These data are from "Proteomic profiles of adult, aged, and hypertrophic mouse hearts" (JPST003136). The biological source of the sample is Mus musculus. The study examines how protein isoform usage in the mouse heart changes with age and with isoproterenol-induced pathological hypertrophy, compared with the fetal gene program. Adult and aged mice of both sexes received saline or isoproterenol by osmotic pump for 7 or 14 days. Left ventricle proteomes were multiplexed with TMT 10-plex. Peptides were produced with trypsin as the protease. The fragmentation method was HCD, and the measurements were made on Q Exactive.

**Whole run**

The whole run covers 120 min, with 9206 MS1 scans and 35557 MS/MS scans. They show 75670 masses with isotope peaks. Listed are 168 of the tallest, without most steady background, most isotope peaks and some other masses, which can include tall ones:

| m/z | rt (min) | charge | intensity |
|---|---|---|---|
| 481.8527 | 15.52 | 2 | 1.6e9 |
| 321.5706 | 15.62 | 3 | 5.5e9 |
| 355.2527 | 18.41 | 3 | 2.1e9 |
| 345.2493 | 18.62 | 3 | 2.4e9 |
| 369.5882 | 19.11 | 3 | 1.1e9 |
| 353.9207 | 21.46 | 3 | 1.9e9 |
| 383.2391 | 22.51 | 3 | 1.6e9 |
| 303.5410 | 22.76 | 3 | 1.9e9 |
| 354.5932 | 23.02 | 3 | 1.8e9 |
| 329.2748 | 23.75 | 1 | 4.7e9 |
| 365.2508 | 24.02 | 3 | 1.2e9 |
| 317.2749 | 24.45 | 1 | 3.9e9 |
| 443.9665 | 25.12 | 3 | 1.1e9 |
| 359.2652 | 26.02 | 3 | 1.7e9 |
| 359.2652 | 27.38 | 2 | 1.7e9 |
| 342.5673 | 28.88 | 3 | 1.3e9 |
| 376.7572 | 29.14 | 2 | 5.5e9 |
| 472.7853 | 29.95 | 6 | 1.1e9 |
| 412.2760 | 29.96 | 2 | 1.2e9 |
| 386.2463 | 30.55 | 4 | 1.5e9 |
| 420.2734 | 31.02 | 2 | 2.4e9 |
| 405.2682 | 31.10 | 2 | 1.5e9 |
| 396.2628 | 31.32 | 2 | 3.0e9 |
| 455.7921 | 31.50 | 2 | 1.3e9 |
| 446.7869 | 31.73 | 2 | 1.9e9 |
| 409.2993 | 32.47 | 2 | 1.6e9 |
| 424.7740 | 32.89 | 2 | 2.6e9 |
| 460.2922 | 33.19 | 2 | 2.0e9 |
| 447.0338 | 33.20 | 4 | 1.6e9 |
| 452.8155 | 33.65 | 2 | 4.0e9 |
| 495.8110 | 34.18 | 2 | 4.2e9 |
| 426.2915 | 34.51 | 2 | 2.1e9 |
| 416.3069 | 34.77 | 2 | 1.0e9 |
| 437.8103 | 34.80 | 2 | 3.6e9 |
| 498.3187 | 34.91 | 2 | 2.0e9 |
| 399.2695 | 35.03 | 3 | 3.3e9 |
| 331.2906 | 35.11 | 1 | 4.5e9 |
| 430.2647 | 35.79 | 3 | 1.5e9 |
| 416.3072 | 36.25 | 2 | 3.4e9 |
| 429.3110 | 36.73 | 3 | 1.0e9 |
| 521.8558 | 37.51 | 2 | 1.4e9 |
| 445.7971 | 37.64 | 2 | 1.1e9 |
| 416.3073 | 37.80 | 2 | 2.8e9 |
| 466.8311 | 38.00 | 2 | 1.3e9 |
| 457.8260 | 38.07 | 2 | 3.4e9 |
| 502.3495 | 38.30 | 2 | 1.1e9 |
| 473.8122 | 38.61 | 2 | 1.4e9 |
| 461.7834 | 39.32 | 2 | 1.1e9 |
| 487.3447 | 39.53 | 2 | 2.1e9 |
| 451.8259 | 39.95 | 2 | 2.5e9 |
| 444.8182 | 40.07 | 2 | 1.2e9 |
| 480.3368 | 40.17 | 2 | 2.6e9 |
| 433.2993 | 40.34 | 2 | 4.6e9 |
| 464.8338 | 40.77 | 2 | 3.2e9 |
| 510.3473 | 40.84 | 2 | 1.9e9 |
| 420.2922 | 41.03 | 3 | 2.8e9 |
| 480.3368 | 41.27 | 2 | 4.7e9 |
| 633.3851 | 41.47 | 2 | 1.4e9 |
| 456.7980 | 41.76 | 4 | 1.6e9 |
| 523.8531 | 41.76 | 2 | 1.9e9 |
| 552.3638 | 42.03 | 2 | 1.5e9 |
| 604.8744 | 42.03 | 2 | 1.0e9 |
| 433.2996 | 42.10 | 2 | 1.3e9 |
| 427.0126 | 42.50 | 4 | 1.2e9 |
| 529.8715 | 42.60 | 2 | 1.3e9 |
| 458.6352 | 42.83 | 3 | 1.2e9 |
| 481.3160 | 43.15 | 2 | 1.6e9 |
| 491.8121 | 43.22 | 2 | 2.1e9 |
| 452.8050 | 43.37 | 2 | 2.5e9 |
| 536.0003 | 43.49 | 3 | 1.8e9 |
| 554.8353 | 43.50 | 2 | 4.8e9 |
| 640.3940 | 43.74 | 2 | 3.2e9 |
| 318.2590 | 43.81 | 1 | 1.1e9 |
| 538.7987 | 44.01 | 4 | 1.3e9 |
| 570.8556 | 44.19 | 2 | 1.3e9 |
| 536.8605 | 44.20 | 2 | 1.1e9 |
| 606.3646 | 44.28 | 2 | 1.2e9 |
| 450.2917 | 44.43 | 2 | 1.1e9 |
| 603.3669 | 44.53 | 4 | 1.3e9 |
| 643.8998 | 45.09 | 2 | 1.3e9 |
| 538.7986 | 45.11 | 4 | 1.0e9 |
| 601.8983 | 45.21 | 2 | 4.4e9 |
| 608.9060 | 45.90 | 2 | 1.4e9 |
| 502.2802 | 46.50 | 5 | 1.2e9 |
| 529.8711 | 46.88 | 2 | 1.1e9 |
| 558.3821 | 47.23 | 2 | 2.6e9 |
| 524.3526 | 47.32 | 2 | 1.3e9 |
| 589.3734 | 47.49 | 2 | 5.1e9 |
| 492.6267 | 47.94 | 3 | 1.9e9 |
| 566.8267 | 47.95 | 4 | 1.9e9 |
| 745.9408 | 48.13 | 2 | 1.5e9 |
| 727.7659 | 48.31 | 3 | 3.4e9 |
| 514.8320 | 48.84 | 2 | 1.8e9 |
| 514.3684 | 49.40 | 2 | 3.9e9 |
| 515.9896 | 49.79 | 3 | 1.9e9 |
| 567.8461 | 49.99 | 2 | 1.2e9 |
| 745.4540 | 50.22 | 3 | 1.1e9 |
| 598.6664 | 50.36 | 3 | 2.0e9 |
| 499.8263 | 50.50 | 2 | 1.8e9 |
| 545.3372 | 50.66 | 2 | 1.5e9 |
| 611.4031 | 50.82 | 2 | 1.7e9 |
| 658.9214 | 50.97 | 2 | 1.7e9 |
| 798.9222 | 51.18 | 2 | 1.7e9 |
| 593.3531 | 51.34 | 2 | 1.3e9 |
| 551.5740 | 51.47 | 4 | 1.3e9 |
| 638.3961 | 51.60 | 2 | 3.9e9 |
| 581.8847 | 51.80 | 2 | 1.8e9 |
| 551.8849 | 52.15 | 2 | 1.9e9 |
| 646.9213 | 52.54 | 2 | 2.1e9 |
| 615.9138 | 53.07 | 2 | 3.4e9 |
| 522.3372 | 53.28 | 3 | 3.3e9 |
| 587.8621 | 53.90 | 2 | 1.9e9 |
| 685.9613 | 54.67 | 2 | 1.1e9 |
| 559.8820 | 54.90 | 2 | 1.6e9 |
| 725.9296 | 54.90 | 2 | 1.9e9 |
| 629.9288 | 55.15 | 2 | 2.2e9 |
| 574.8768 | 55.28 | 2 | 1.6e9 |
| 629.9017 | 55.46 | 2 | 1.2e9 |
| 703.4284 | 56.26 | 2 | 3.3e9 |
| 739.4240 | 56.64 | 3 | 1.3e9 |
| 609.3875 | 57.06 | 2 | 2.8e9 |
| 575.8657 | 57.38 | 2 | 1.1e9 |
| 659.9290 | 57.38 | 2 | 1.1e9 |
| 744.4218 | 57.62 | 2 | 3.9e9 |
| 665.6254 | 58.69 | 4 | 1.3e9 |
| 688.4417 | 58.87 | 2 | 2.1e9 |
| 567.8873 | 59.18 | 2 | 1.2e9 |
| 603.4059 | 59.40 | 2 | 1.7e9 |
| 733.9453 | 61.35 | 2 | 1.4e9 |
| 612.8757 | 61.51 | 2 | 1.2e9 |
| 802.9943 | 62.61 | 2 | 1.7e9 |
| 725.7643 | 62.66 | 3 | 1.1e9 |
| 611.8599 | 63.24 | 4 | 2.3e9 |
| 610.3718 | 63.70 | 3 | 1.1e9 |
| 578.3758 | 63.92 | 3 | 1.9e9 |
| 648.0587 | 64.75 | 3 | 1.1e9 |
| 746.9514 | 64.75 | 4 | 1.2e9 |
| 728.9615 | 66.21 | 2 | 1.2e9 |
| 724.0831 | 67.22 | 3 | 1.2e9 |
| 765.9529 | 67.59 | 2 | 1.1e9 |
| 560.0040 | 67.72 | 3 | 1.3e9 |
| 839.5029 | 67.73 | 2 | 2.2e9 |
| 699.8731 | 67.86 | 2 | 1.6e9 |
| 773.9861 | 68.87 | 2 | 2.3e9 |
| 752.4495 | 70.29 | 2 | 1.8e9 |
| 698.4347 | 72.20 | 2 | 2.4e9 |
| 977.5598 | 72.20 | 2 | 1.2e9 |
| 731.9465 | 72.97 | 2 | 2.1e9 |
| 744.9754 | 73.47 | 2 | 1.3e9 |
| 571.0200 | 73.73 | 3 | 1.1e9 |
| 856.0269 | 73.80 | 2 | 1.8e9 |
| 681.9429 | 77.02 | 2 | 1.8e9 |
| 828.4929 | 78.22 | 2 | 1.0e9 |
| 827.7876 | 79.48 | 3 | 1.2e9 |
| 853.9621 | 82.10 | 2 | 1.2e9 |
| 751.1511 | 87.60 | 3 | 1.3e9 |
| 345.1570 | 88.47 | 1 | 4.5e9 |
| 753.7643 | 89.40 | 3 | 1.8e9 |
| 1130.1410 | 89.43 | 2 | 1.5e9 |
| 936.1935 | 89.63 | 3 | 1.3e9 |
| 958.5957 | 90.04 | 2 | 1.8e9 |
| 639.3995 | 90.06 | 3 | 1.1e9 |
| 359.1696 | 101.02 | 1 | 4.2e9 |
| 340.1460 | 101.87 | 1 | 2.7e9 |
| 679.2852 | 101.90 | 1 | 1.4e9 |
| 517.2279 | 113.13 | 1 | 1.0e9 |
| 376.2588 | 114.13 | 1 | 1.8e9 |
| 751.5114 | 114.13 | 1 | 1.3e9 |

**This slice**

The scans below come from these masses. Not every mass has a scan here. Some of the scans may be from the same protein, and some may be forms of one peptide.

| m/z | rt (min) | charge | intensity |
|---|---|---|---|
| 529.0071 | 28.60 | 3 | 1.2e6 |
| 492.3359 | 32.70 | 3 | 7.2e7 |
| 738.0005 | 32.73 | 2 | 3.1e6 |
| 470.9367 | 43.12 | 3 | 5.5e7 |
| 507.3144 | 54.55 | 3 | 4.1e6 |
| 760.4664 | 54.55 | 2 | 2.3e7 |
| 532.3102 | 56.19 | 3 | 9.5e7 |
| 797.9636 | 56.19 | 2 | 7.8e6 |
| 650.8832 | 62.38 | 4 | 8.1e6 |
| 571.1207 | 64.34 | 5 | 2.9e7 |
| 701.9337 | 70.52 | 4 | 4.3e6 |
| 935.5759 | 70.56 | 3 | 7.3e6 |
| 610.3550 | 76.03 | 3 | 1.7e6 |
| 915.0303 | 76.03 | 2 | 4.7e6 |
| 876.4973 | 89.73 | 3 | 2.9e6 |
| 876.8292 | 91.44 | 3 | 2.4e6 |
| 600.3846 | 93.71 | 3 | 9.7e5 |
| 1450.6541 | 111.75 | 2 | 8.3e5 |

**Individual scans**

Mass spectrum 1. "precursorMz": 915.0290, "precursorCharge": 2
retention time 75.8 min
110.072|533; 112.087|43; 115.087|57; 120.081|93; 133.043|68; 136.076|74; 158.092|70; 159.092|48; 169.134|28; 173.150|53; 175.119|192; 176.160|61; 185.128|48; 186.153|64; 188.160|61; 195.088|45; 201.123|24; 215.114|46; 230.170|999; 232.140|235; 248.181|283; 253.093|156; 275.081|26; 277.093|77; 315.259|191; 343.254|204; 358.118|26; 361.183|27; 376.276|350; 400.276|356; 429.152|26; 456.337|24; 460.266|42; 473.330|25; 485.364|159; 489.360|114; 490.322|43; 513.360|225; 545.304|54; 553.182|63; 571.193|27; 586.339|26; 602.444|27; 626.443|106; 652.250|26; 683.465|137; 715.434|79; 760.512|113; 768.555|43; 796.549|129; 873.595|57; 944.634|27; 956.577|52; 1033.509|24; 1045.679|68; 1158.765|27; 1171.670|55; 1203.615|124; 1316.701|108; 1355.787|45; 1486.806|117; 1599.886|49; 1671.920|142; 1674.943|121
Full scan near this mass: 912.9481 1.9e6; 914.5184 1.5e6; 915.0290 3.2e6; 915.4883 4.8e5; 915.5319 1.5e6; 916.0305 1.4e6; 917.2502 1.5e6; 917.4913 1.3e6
Annotated peaks:
immonium R-17 112.087
immonium C(cam) 133.043
y(1)-17 158.092
y(1) 175.119
y(2)-17 215.114
tag ion 230.170
y(2) 232.140
a(1) 315.259
b(1) 343.254
y(3) 361.183
b(2) 400.276
a(3) 485.364
b(3) 513.360
y(5) 545.304
b(4) 626.443
b(5) 683.465
a(6) 768.555
b(6) 796.549
b(7) 956.577
y(9) 1033.509
b(9) 1171.670
y(11) 1203.615
y(12) 1316.701
b(11) 1355.787
y(14) 1486.806
Likeliest peptide: [TMT6plex]-LGILGLC[Carbamidomethyl]NTLAIEGR, high

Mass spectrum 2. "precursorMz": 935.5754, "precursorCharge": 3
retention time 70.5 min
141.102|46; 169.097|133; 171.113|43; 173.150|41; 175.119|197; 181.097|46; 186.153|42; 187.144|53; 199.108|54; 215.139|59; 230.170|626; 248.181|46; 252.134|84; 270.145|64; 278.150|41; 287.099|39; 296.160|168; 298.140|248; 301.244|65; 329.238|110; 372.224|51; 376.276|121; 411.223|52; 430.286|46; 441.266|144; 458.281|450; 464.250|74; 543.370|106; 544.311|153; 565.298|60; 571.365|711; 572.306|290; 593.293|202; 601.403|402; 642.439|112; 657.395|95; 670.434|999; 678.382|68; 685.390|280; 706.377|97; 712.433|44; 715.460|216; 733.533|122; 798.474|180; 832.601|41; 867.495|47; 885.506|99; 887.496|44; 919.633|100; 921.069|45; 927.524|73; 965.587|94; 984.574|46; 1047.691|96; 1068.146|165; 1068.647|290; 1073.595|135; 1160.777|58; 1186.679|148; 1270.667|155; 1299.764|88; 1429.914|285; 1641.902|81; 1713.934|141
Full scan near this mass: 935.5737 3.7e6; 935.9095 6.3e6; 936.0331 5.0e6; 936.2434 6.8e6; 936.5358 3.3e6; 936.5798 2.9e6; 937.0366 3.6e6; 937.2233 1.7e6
Annotated peaks:
tag ion 230.170
internal TPA-18 252.134
internal TPA 270.145
internal PPT-18 278.150
internal PPT 296.160
internal PAE 298.140
a(1) 301.244
b(1) 329.238
y(1) 376.276
internal PAEI 411.223
a(2) 430.286
b(2) 458.281
internal PPTPA 464.250
a(3) 543.370
b(3) 571.365
internal PPTPAE 593.293
a(4) 642.439
b(4) 670.434
y(9)(2+) 715.460
y(2) 733.533
y(3) 832.601
y(4) 919.633
b(7) 965.587
y(5) 1047.691
y(16)(2+) 1068.146
y(16)(2+) M+1 1068.647
y(6) 1160.777
y(9) 1429.914
Likeliest peptide: [TMT6plex]-VELVPPTPAEIPTAIQSVK[TMT6plex]K[TMT6plex], high

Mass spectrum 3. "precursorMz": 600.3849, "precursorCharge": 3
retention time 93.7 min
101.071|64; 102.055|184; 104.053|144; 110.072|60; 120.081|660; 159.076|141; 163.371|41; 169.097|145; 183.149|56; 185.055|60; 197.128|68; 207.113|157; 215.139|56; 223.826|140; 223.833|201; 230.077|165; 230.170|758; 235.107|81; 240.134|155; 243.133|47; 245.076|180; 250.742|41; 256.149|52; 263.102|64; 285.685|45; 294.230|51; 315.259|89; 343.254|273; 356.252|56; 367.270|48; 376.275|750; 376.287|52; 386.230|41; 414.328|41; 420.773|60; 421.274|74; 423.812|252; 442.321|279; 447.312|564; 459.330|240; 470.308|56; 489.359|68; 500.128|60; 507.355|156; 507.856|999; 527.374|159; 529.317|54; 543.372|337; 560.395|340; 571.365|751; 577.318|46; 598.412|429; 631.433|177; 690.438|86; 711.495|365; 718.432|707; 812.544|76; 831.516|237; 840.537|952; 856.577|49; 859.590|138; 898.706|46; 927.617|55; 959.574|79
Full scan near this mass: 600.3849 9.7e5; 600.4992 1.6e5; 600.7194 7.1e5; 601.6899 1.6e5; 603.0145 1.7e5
Annotated peaks:
immonium E 102.055
tag ion 230.170
a(1) 315.259
b(1) 343.254
y(1) 376.275
y(2) 447.312
b(3) 527.374
y(3)-17 543.372
y(3) 560.395
b(4) 598.412
y(4) 631.433
b(5) 711.495
a(6) 812.544
b(6) 840.537
Likeliest peptide: [TMT6plex]-LLAALEVASAALAK[TMT6plex], high

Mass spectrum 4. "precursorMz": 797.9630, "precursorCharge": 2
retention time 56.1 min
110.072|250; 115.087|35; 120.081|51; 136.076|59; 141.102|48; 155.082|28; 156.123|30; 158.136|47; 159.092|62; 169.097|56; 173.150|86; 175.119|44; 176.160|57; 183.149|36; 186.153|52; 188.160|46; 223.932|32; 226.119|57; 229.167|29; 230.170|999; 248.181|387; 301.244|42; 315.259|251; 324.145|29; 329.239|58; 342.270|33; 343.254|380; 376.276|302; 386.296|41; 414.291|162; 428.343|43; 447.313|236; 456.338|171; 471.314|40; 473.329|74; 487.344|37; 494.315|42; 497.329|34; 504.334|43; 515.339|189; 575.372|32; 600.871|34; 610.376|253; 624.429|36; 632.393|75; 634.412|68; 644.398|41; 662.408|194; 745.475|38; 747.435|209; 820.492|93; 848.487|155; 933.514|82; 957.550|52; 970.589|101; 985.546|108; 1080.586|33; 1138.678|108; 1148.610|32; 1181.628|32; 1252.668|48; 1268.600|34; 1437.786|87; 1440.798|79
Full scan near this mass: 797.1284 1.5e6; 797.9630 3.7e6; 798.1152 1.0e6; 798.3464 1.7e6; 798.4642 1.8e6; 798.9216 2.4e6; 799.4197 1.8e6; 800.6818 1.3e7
Annotated peaks:
immonium H 110.072
immonium F 120.081
immonium Y 136.076
immonium W 159.092
tag ion 230.170
a(1) 315.259
internal WH 324.145
b(1) 343.254
y(1) 376.276
a(2) 386.296
b(2) 414.291
y(2) 447.313
a(3) 487.344
b(3)-18 497.329
b(3) 515.339
y(3) 610.376
a(4) 634.412
b(4)-18 644.398
b(4) 662.408
y(4) 747.435
a(5) 820.492
b(5) 848.487
y(5) 933.514
a(6) 957.550
b(6) 985.546
y(6) 1080.586
b(7) 1148.610
y(7) 1181.628
y(8) 1252.668
Likeliest peptide: [TMT6plex]-LATFWHYAK[TMT6plex], high

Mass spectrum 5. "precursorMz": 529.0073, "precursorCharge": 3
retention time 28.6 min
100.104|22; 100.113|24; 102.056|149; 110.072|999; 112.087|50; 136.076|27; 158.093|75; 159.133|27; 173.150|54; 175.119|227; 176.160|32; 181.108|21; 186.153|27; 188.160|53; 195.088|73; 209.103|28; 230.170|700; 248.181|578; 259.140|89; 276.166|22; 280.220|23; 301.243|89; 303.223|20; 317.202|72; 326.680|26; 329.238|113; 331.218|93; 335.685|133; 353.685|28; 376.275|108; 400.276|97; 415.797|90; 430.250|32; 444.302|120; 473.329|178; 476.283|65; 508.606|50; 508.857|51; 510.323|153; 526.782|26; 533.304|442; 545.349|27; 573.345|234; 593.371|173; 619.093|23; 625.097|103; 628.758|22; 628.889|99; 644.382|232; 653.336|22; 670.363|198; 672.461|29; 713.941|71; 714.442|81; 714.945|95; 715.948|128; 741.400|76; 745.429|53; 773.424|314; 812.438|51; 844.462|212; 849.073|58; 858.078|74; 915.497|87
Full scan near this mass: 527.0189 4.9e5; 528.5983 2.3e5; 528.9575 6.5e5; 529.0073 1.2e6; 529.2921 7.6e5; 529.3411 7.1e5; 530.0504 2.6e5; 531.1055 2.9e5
Annotated peaks:
tag ion 230.170
a(1) 301.243
b(1) 329.238
y(1) 376.275
b(2) 400.276
y(3)(2+) 415.797
y(2) 473.329
y(7)(2+) 593.371
y(8)(2+) 628.889
Likeliest peptide: [TMT6plex]-VAPGSNK[TMT6plex]PK[TMT6plex], fairly high
Apparently also in the isolation window: [TMT6plex]-TIEAEAAHGTVTR, charge 3, m/z 528.95; its peaks: y(1) 175.119, y(2) 276.166, b(2) 444.302, y(4) 476.283, y(5) 533.304, b(3) 573.345, b(4) 644.382, y(6) 670.363, y(7) 741.400, b(5) 773.424, y(8) 812.438, b(6) 844.462, b(7) 915.497

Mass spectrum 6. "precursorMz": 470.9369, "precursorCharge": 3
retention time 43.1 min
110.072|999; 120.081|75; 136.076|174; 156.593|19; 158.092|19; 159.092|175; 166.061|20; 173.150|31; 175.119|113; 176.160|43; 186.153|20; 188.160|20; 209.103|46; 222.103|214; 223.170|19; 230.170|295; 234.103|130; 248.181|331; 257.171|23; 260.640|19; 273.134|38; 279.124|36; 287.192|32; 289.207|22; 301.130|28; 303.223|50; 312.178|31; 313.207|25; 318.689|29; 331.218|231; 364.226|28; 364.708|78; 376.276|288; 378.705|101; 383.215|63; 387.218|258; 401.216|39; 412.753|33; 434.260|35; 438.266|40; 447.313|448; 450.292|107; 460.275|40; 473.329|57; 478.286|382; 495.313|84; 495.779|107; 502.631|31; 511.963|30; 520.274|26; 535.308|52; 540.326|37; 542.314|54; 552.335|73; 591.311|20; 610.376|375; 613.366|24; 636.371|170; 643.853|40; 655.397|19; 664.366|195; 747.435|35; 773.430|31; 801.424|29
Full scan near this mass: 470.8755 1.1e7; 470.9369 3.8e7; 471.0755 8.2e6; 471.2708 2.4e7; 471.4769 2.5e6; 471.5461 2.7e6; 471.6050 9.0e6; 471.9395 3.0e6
Relative to scan 4, this peptide measures about 184.12 Da lighter. Recurring here: scan 4's y(1), y(2), y(3) and y(4). Moved by the same mass: that scan's b(3) to 331.218 (b(1) here), b(4) to 478.286 (b(2) here), b(5) to 664.366 (b(3) here), b(6) to 801.424 (b(4) here).
Annotated peaks:
immonium H 110.072
immonium F 120.081
immonium Y 136.076
immonium W 159.092
tag ion 230.170
internal HY-28 273.134
internal HY 301.130
a(1) 303.223
b(1) 331.218
y(1) 376.276
b(4)(2+) 401.216
y(2) 447.313
a(2) 450.292
b(2)-18 460.275
b(2) 478.286
y(3) 610.376
a(3) 636.371
b(3) 664.366
y(4) 747.435
a(4) 773.430
b(4) 801.424
Likeliest peptide: [TMT6plex]-TFWHYAK[TMT6plex], high

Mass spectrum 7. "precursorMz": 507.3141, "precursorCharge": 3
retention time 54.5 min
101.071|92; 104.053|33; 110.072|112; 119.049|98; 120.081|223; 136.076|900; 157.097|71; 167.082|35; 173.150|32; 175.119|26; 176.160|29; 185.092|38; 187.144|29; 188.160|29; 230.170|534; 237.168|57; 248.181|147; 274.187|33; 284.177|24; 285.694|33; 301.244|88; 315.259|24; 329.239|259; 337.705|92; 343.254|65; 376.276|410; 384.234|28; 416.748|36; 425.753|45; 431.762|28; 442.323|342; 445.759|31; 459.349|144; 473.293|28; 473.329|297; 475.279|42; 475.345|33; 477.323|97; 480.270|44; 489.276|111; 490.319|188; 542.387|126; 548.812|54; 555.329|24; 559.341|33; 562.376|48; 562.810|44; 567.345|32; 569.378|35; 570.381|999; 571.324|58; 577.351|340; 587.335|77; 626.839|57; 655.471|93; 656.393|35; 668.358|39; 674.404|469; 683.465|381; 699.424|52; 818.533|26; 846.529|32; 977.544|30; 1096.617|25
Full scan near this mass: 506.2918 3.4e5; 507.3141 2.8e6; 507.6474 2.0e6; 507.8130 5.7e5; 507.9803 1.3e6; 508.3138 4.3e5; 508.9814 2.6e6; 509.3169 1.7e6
Annotated peaks:
immonium Q 101.071
immonium Y 136.076
internal PS-28 157.097
internal PS-18 167.082
internal PS 185.092
tag ion 230.170
a(1) 301.244
b(1) 329.239
y(4)(2+) 337.705
y(1) 376.276
b(2) 442.323
y(2)-17 473.293
y(2) 490.319
a(3) 542.387
y(3)-18 559.341
b(3) 570.381
y(3) 577.351
a(4) 655.471
y(4)-18 656.393
y(4) 674.404
b(4) 683.465
a(5) 818.533
b(5) 846.529
Likeliest peptide: [TMT6plex]-VLQLYPSNK[TMT6plex], high

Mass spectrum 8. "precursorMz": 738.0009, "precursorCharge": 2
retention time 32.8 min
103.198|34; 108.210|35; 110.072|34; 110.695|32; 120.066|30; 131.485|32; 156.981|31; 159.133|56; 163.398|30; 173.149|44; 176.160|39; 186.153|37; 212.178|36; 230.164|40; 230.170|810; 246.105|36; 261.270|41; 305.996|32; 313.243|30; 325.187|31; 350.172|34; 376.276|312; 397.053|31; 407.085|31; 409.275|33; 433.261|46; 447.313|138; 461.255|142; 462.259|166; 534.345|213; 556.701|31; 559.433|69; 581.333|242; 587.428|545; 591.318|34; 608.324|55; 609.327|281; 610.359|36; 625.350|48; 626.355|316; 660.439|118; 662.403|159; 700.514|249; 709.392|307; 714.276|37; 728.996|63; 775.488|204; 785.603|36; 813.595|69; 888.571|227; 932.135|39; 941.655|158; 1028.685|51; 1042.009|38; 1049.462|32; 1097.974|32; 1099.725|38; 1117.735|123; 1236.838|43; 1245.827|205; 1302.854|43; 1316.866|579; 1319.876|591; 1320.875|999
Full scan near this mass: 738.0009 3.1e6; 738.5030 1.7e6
Annotated peaks:
tag ion 230.170
y(1) 376.276
y(2) 447.313
y(3) 534.345
a(1) 559.433
b(1) 587.428
y(4) 662.403
b(2) 700.514
precursor-18(2+) 728.996
y(5) 775.488
a(3) 785.603
b(3) 813.595
y(6) 888.571
b(4) 941.655
b(5) 1028.685
b(6) 1099.725
Likeliest peptide: [TMT6plex]-K[TMT6plex]IIQSAK[TMT6plex], high

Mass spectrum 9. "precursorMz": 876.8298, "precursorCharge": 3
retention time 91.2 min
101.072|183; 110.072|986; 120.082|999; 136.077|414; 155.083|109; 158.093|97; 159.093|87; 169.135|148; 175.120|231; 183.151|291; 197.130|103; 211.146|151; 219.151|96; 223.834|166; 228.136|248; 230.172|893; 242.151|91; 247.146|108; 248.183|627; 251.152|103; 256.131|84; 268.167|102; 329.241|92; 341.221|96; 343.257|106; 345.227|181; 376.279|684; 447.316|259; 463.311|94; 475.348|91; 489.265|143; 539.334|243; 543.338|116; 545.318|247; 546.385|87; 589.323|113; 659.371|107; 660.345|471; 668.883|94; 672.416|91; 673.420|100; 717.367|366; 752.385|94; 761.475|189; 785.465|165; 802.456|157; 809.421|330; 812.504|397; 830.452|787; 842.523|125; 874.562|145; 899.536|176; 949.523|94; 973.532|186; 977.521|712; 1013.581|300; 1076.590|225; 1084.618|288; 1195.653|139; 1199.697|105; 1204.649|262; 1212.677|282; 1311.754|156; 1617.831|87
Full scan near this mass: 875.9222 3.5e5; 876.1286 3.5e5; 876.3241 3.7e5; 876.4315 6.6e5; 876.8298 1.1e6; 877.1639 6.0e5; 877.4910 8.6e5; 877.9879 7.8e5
Annotated peaks:
immonium Q 101.072
immonium F 120.082
y(1)-17 158.093
y(1) 175.120
internal FV-28 219.151
internal VQ 228.136
tag ion 230.172
internal QL 242.151
internal FV 247.146
internal SPA 256.131
internal VQL 341.221
y(3) 345.227
b(3) 545.318
b(4) 660.345
b(5) 717.367
a(6) 802.456
y(8) 812.504
b(6) 830.452
y(9) 899.536
a(7) 949.523
b(7) 977.521
y(10) 1013.581
b(8) 1076.590
y(11) 1084.618
y(12)-17 1195.653
b(9) 1204.649
y(12) 1212.677
y(13) 1311.754
Likeliest peptide: [TMT6plex]-SIDN[Deamidated]GIFVQLVQANSPASLVGLR, high

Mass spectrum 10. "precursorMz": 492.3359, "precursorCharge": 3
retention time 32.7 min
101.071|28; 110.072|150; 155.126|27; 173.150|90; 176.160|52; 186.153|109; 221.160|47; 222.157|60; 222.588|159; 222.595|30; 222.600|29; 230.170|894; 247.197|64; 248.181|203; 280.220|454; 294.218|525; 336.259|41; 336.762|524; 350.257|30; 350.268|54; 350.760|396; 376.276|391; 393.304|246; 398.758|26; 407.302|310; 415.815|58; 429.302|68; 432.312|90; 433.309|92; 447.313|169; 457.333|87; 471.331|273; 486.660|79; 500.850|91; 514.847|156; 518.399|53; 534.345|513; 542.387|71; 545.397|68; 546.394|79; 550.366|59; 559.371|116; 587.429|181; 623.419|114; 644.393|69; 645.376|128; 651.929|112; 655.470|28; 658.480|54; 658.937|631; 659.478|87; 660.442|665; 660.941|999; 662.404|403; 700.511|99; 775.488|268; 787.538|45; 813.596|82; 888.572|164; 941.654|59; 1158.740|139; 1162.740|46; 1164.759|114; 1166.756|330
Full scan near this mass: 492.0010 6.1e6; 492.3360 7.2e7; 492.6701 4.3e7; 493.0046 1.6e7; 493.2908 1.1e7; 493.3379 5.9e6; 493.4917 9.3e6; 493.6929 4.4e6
Same neutral mass as scan 8, in a different charge state and at about the same time. The peaks in common include scan 8's b(3), b(4), y(1), y(2), y(3), y(4), y(5) and y(6).
Annotated peaks:
immonium Q 101.071
tag ion 230.170
b(1)(2+) 294.218
b(2)(2+) 350.760
y(1) 376.276
b(3)(2+) 407.302
y(2)-18 429.302
y(2) 447.313
b(4)(2+) 471.331
precursor-17(3+) 486.660
b(5)(2+) 514.847
y(3) 534.345
b(6)(2+) 550.366
b(1) 587.429
y(4)-18 644.393
y(4)-17 645.376
y(4) 662.404
b(2) 700.511
y(5) 775.488
b(3) 813.596
y(6) 888.572
b(4) 941.654
Likeliest peptide: [TMT6plex]-K[TMT6plex]IIQSAK[TMT6plex], high

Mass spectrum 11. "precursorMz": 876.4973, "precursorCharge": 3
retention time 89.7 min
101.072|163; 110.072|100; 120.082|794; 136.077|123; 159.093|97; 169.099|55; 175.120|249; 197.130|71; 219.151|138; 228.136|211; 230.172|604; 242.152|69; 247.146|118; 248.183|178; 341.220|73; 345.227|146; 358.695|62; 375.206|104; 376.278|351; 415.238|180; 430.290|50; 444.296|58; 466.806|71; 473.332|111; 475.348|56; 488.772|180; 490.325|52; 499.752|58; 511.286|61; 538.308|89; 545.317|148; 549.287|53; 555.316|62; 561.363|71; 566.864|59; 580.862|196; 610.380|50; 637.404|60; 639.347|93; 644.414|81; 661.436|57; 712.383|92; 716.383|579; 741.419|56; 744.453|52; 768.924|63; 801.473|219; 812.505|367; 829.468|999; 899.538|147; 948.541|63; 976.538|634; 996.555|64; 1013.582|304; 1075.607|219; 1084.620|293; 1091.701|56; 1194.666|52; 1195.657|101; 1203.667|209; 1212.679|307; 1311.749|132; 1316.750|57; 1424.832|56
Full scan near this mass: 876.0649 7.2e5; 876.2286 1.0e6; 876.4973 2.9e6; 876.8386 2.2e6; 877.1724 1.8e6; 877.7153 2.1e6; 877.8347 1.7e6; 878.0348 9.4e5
Compared with scan 9, the neutral mass is about 1.00 Da lighter. Recurring here: that scan's y(1), y(3), y(8), y(9), y(10), y(11), y(12) and y(13). Moved by the same mass: that scan's b(5) to 716.383, b(6) to 829.468, b(7) to 976.538, b(8) to 1075.607, b(9) to 1203.667.
Annotated peaks:
immonium Q 101.072
immonium F 120.082
internal PA 169.099
y(1) 175.120
internal FV-28 219.151
internal VQ 228.136
tag ion 230.172
internal QL 242.152
internal FV 247.146
internal VQL 341.220
y(3) 345.227
internal FVQ 375.206
b(2) 430.290
y(4) 444.296
b(3) 545.317
y(6) 644.414
b(5) 716.383
a(6) 801.473
y(8) 812.505
b(6) 829.468
y(9) 899.538
a(7) 948.541
b(7) 976.538
y(10)-17 996.555
y(10) 1013.582
b(8) 1075.607
y(11) 1084.620
y(12)-18 1194.666
y(12)-17 1195.657
b(9) 1203.667
y(12) 1212.679
y(13) 1311.749
b(10) 1316.750
y(14) 1424.832
Likeliest peptide: [TMT6plex]-SIDNGIFVQLVQANSPASLVGLR, high

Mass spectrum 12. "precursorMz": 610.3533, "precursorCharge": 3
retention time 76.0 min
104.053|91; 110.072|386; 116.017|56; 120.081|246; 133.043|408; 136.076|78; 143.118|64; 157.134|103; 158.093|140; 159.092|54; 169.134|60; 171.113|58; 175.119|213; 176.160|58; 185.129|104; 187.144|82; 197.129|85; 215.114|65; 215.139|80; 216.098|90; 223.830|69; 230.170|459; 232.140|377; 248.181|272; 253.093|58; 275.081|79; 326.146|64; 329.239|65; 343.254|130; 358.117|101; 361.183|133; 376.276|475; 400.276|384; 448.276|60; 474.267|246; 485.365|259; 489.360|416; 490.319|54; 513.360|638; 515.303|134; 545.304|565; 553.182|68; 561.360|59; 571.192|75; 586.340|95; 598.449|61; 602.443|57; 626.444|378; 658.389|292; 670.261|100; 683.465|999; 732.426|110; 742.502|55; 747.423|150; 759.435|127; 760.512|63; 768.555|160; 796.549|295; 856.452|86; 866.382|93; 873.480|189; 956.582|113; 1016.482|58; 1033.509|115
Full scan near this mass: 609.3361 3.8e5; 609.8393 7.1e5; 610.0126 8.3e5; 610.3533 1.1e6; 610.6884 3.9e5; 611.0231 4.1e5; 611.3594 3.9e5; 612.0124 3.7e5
The same neutral mass as scan 1, at another charge and at about the same time. Shared peaks include that scan's b(5), b(6), b(7), y(1), y(2), y(3), y(5) and y(9).
Annotated peaks:
immonium C(cam) 133.043
internal GI-28 143.118
internal LA-28 157.134
y(1)-17 158.093
internal GI 171.113
y(1) 175.119
internal LA 185.129
internal TL-28 187.144
internal TL-18 197.129
y(2)-17 215.114
internal TL 215.139
internal NT 216.098
tag ion 230.170
y(2) 232.140
internal C[Carbamidomethyl]N 275.081
b(1) 343.254
y(3) 361.183
b(2) 400.276
y(4) 474.267
a(3) 485.365
b(3) 513.360
y(5) 545.304
a(4) 598.449
b(4) 626.444
y(6) 658.389
b(5) 683.465
y(7) 759.435
a(6) 768.555
b(6) 796.549
y(8)-17 856.452
y(8) 873.480
b(7) 956.582
y(9)-17 1016.482
y(9) 1033.509
Likeliest peptide: [TMT6plex]-LGILGLC[Carbamidomethyl]NTLAIEGR, high

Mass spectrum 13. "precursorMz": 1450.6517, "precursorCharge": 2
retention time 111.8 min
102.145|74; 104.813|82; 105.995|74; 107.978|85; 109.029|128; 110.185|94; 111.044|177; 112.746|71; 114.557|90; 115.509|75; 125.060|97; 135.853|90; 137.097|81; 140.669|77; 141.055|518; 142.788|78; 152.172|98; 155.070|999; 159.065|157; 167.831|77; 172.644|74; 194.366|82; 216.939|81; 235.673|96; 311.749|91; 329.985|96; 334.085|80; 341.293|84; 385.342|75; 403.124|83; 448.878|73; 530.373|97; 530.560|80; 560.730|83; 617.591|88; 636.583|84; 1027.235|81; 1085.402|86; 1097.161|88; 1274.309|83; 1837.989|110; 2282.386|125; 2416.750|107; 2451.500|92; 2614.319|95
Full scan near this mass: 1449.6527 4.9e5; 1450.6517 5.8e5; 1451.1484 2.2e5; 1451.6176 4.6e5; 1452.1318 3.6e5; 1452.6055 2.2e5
Annotated peaks: -
Likeliest peptide: no reliable match

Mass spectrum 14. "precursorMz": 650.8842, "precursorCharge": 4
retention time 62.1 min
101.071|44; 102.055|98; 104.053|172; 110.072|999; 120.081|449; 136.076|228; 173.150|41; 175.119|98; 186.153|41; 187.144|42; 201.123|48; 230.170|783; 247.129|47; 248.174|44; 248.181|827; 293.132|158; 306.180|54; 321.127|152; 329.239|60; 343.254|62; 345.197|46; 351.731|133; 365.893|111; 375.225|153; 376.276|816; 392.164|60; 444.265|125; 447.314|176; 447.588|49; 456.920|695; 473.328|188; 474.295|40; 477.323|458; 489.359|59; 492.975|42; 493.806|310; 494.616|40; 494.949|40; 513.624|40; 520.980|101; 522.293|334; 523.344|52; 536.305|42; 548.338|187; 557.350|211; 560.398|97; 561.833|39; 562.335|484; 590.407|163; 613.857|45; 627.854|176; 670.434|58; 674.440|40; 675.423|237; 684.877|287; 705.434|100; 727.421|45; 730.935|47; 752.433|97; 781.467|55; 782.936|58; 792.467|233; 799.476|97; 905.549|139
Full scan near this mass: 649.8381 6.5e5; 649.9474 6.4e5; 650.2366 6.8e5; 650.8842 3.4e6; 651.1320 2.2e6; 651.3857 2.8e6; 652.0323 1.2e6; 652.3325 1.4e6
Annotated peaks:
immonium M 104.053
immonium H 110.072
internal LS 201.123
tag ion 230.170
b(2)(2+) 351.731
b(7)(3+) 375.225
y(1) 376.276
b(9)(3+) 456.920
y(2) 477.323
b(6)(2+) 493.806
b(10)(3+) 494.616
b(10)(3+) M+1 494.949
b(7)(2+) 562.335
y(3) 590.407
b(8)(2+) 627.854
b(9)(2+) 684.877
y(4) 705.434
b(11)-18(2+) 782.936
y(5) 792.467
b(4)-17 799.476
y(6) 905.549
Likeliest peptide: [TMT6plex]-K[TMT6plex]N[Deamidated]GGLGHMNITLLSDITK[TMT6plex], high

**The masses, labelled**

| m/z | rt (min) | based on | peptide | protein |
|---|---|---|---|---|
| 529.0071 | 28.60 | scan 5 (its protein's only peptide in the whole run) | [TMT6plex]-VAPGSNK[TMT6plex]PK[TMT6plex] | Scaf1 (rests on one peptide) |
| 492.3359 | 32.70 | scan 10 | [TMT6plex]-K[TMT6plex]IIQSAK[TMT6plex] | Atp5mg |
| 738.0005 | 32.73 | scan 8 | [TMT6plex]-K[TMT6plex]IIQSAK[TMT6plex] | Atp5mg |
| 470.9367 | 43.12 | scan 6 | [TMT6plex]-TFWHYAK[TMT6plex] | Atp5mg |
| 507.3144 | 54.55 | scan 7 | [TMT6plex]-VLQLYPSNK[TMT6plex] | Fkbp4 |
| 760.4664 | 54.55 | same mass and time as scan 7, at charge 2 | [TMT6plex]-VLQLYPSNK[TMT6plex] | Fkbp4 |
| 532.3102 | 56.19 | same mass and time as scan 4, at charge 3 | [TMT6plex]-LATFWHYAK[TMT6plex] | Atp5mg |
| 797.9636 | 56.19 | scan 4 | [TMT6plex]-LATFWHYAK[TMT6plex] | Atp5mg |
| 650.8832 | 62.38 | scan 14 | [TMT6plex]-K[TMT6plex]N[Deamidated]GGLGHMNITLLSDITK[TMT6plex] | Prdx3 |
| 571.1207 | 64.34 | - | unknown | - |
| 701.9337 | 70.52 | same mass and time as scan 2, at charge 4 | [TMT6plex]-VELVPPTPAEIPTAIQSVK[TMT6plex]K[TMT6plex] | Atp5mg |
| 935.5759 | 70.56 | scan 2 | [TMT6plex]-VELVPPTPAEIPTAIQSVK[TMT6plex]K[TMT6plex] | Atp5mg |
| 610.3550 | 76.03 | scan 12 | [TMT6plex]-LGILGLC[Carbamidomethyl]NTLAIEGR | Hsd17b4 |
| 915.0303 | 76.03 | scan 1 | [TMT6plex]-LGILGLC[Carbamidomethyl]NTLAIEGR | Hsd17b4 |
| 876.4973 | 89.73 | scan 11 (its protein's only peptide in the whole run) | [TMT6plex]-SIDNGIFVQLVQANSPASLVGLR | Sdcbp (rests on one peptide) |
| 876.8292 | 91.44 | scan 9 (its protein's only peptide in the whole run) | [TMT6plex]-SIDN[Deamidated]GIFVQLVQANSPASLVGLR | Sdcbp (rests on one peptide) |
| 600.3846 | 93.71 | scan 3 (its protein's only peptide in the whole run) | [TMT6plex]-LLAALEVASAALAK[TMT6plex] | Ulk3 (rests on one peptide) |
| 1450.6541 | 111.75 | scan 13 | unknown | - |

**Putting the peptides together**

- Scans 2, 4, 6, 8 and 10: 4 peptides of ATP synthase F(0) complex subunit g, mitochondrial (Atp5mg, Q9CPQ8). These scans cover residues 27-61 of its 103 residues.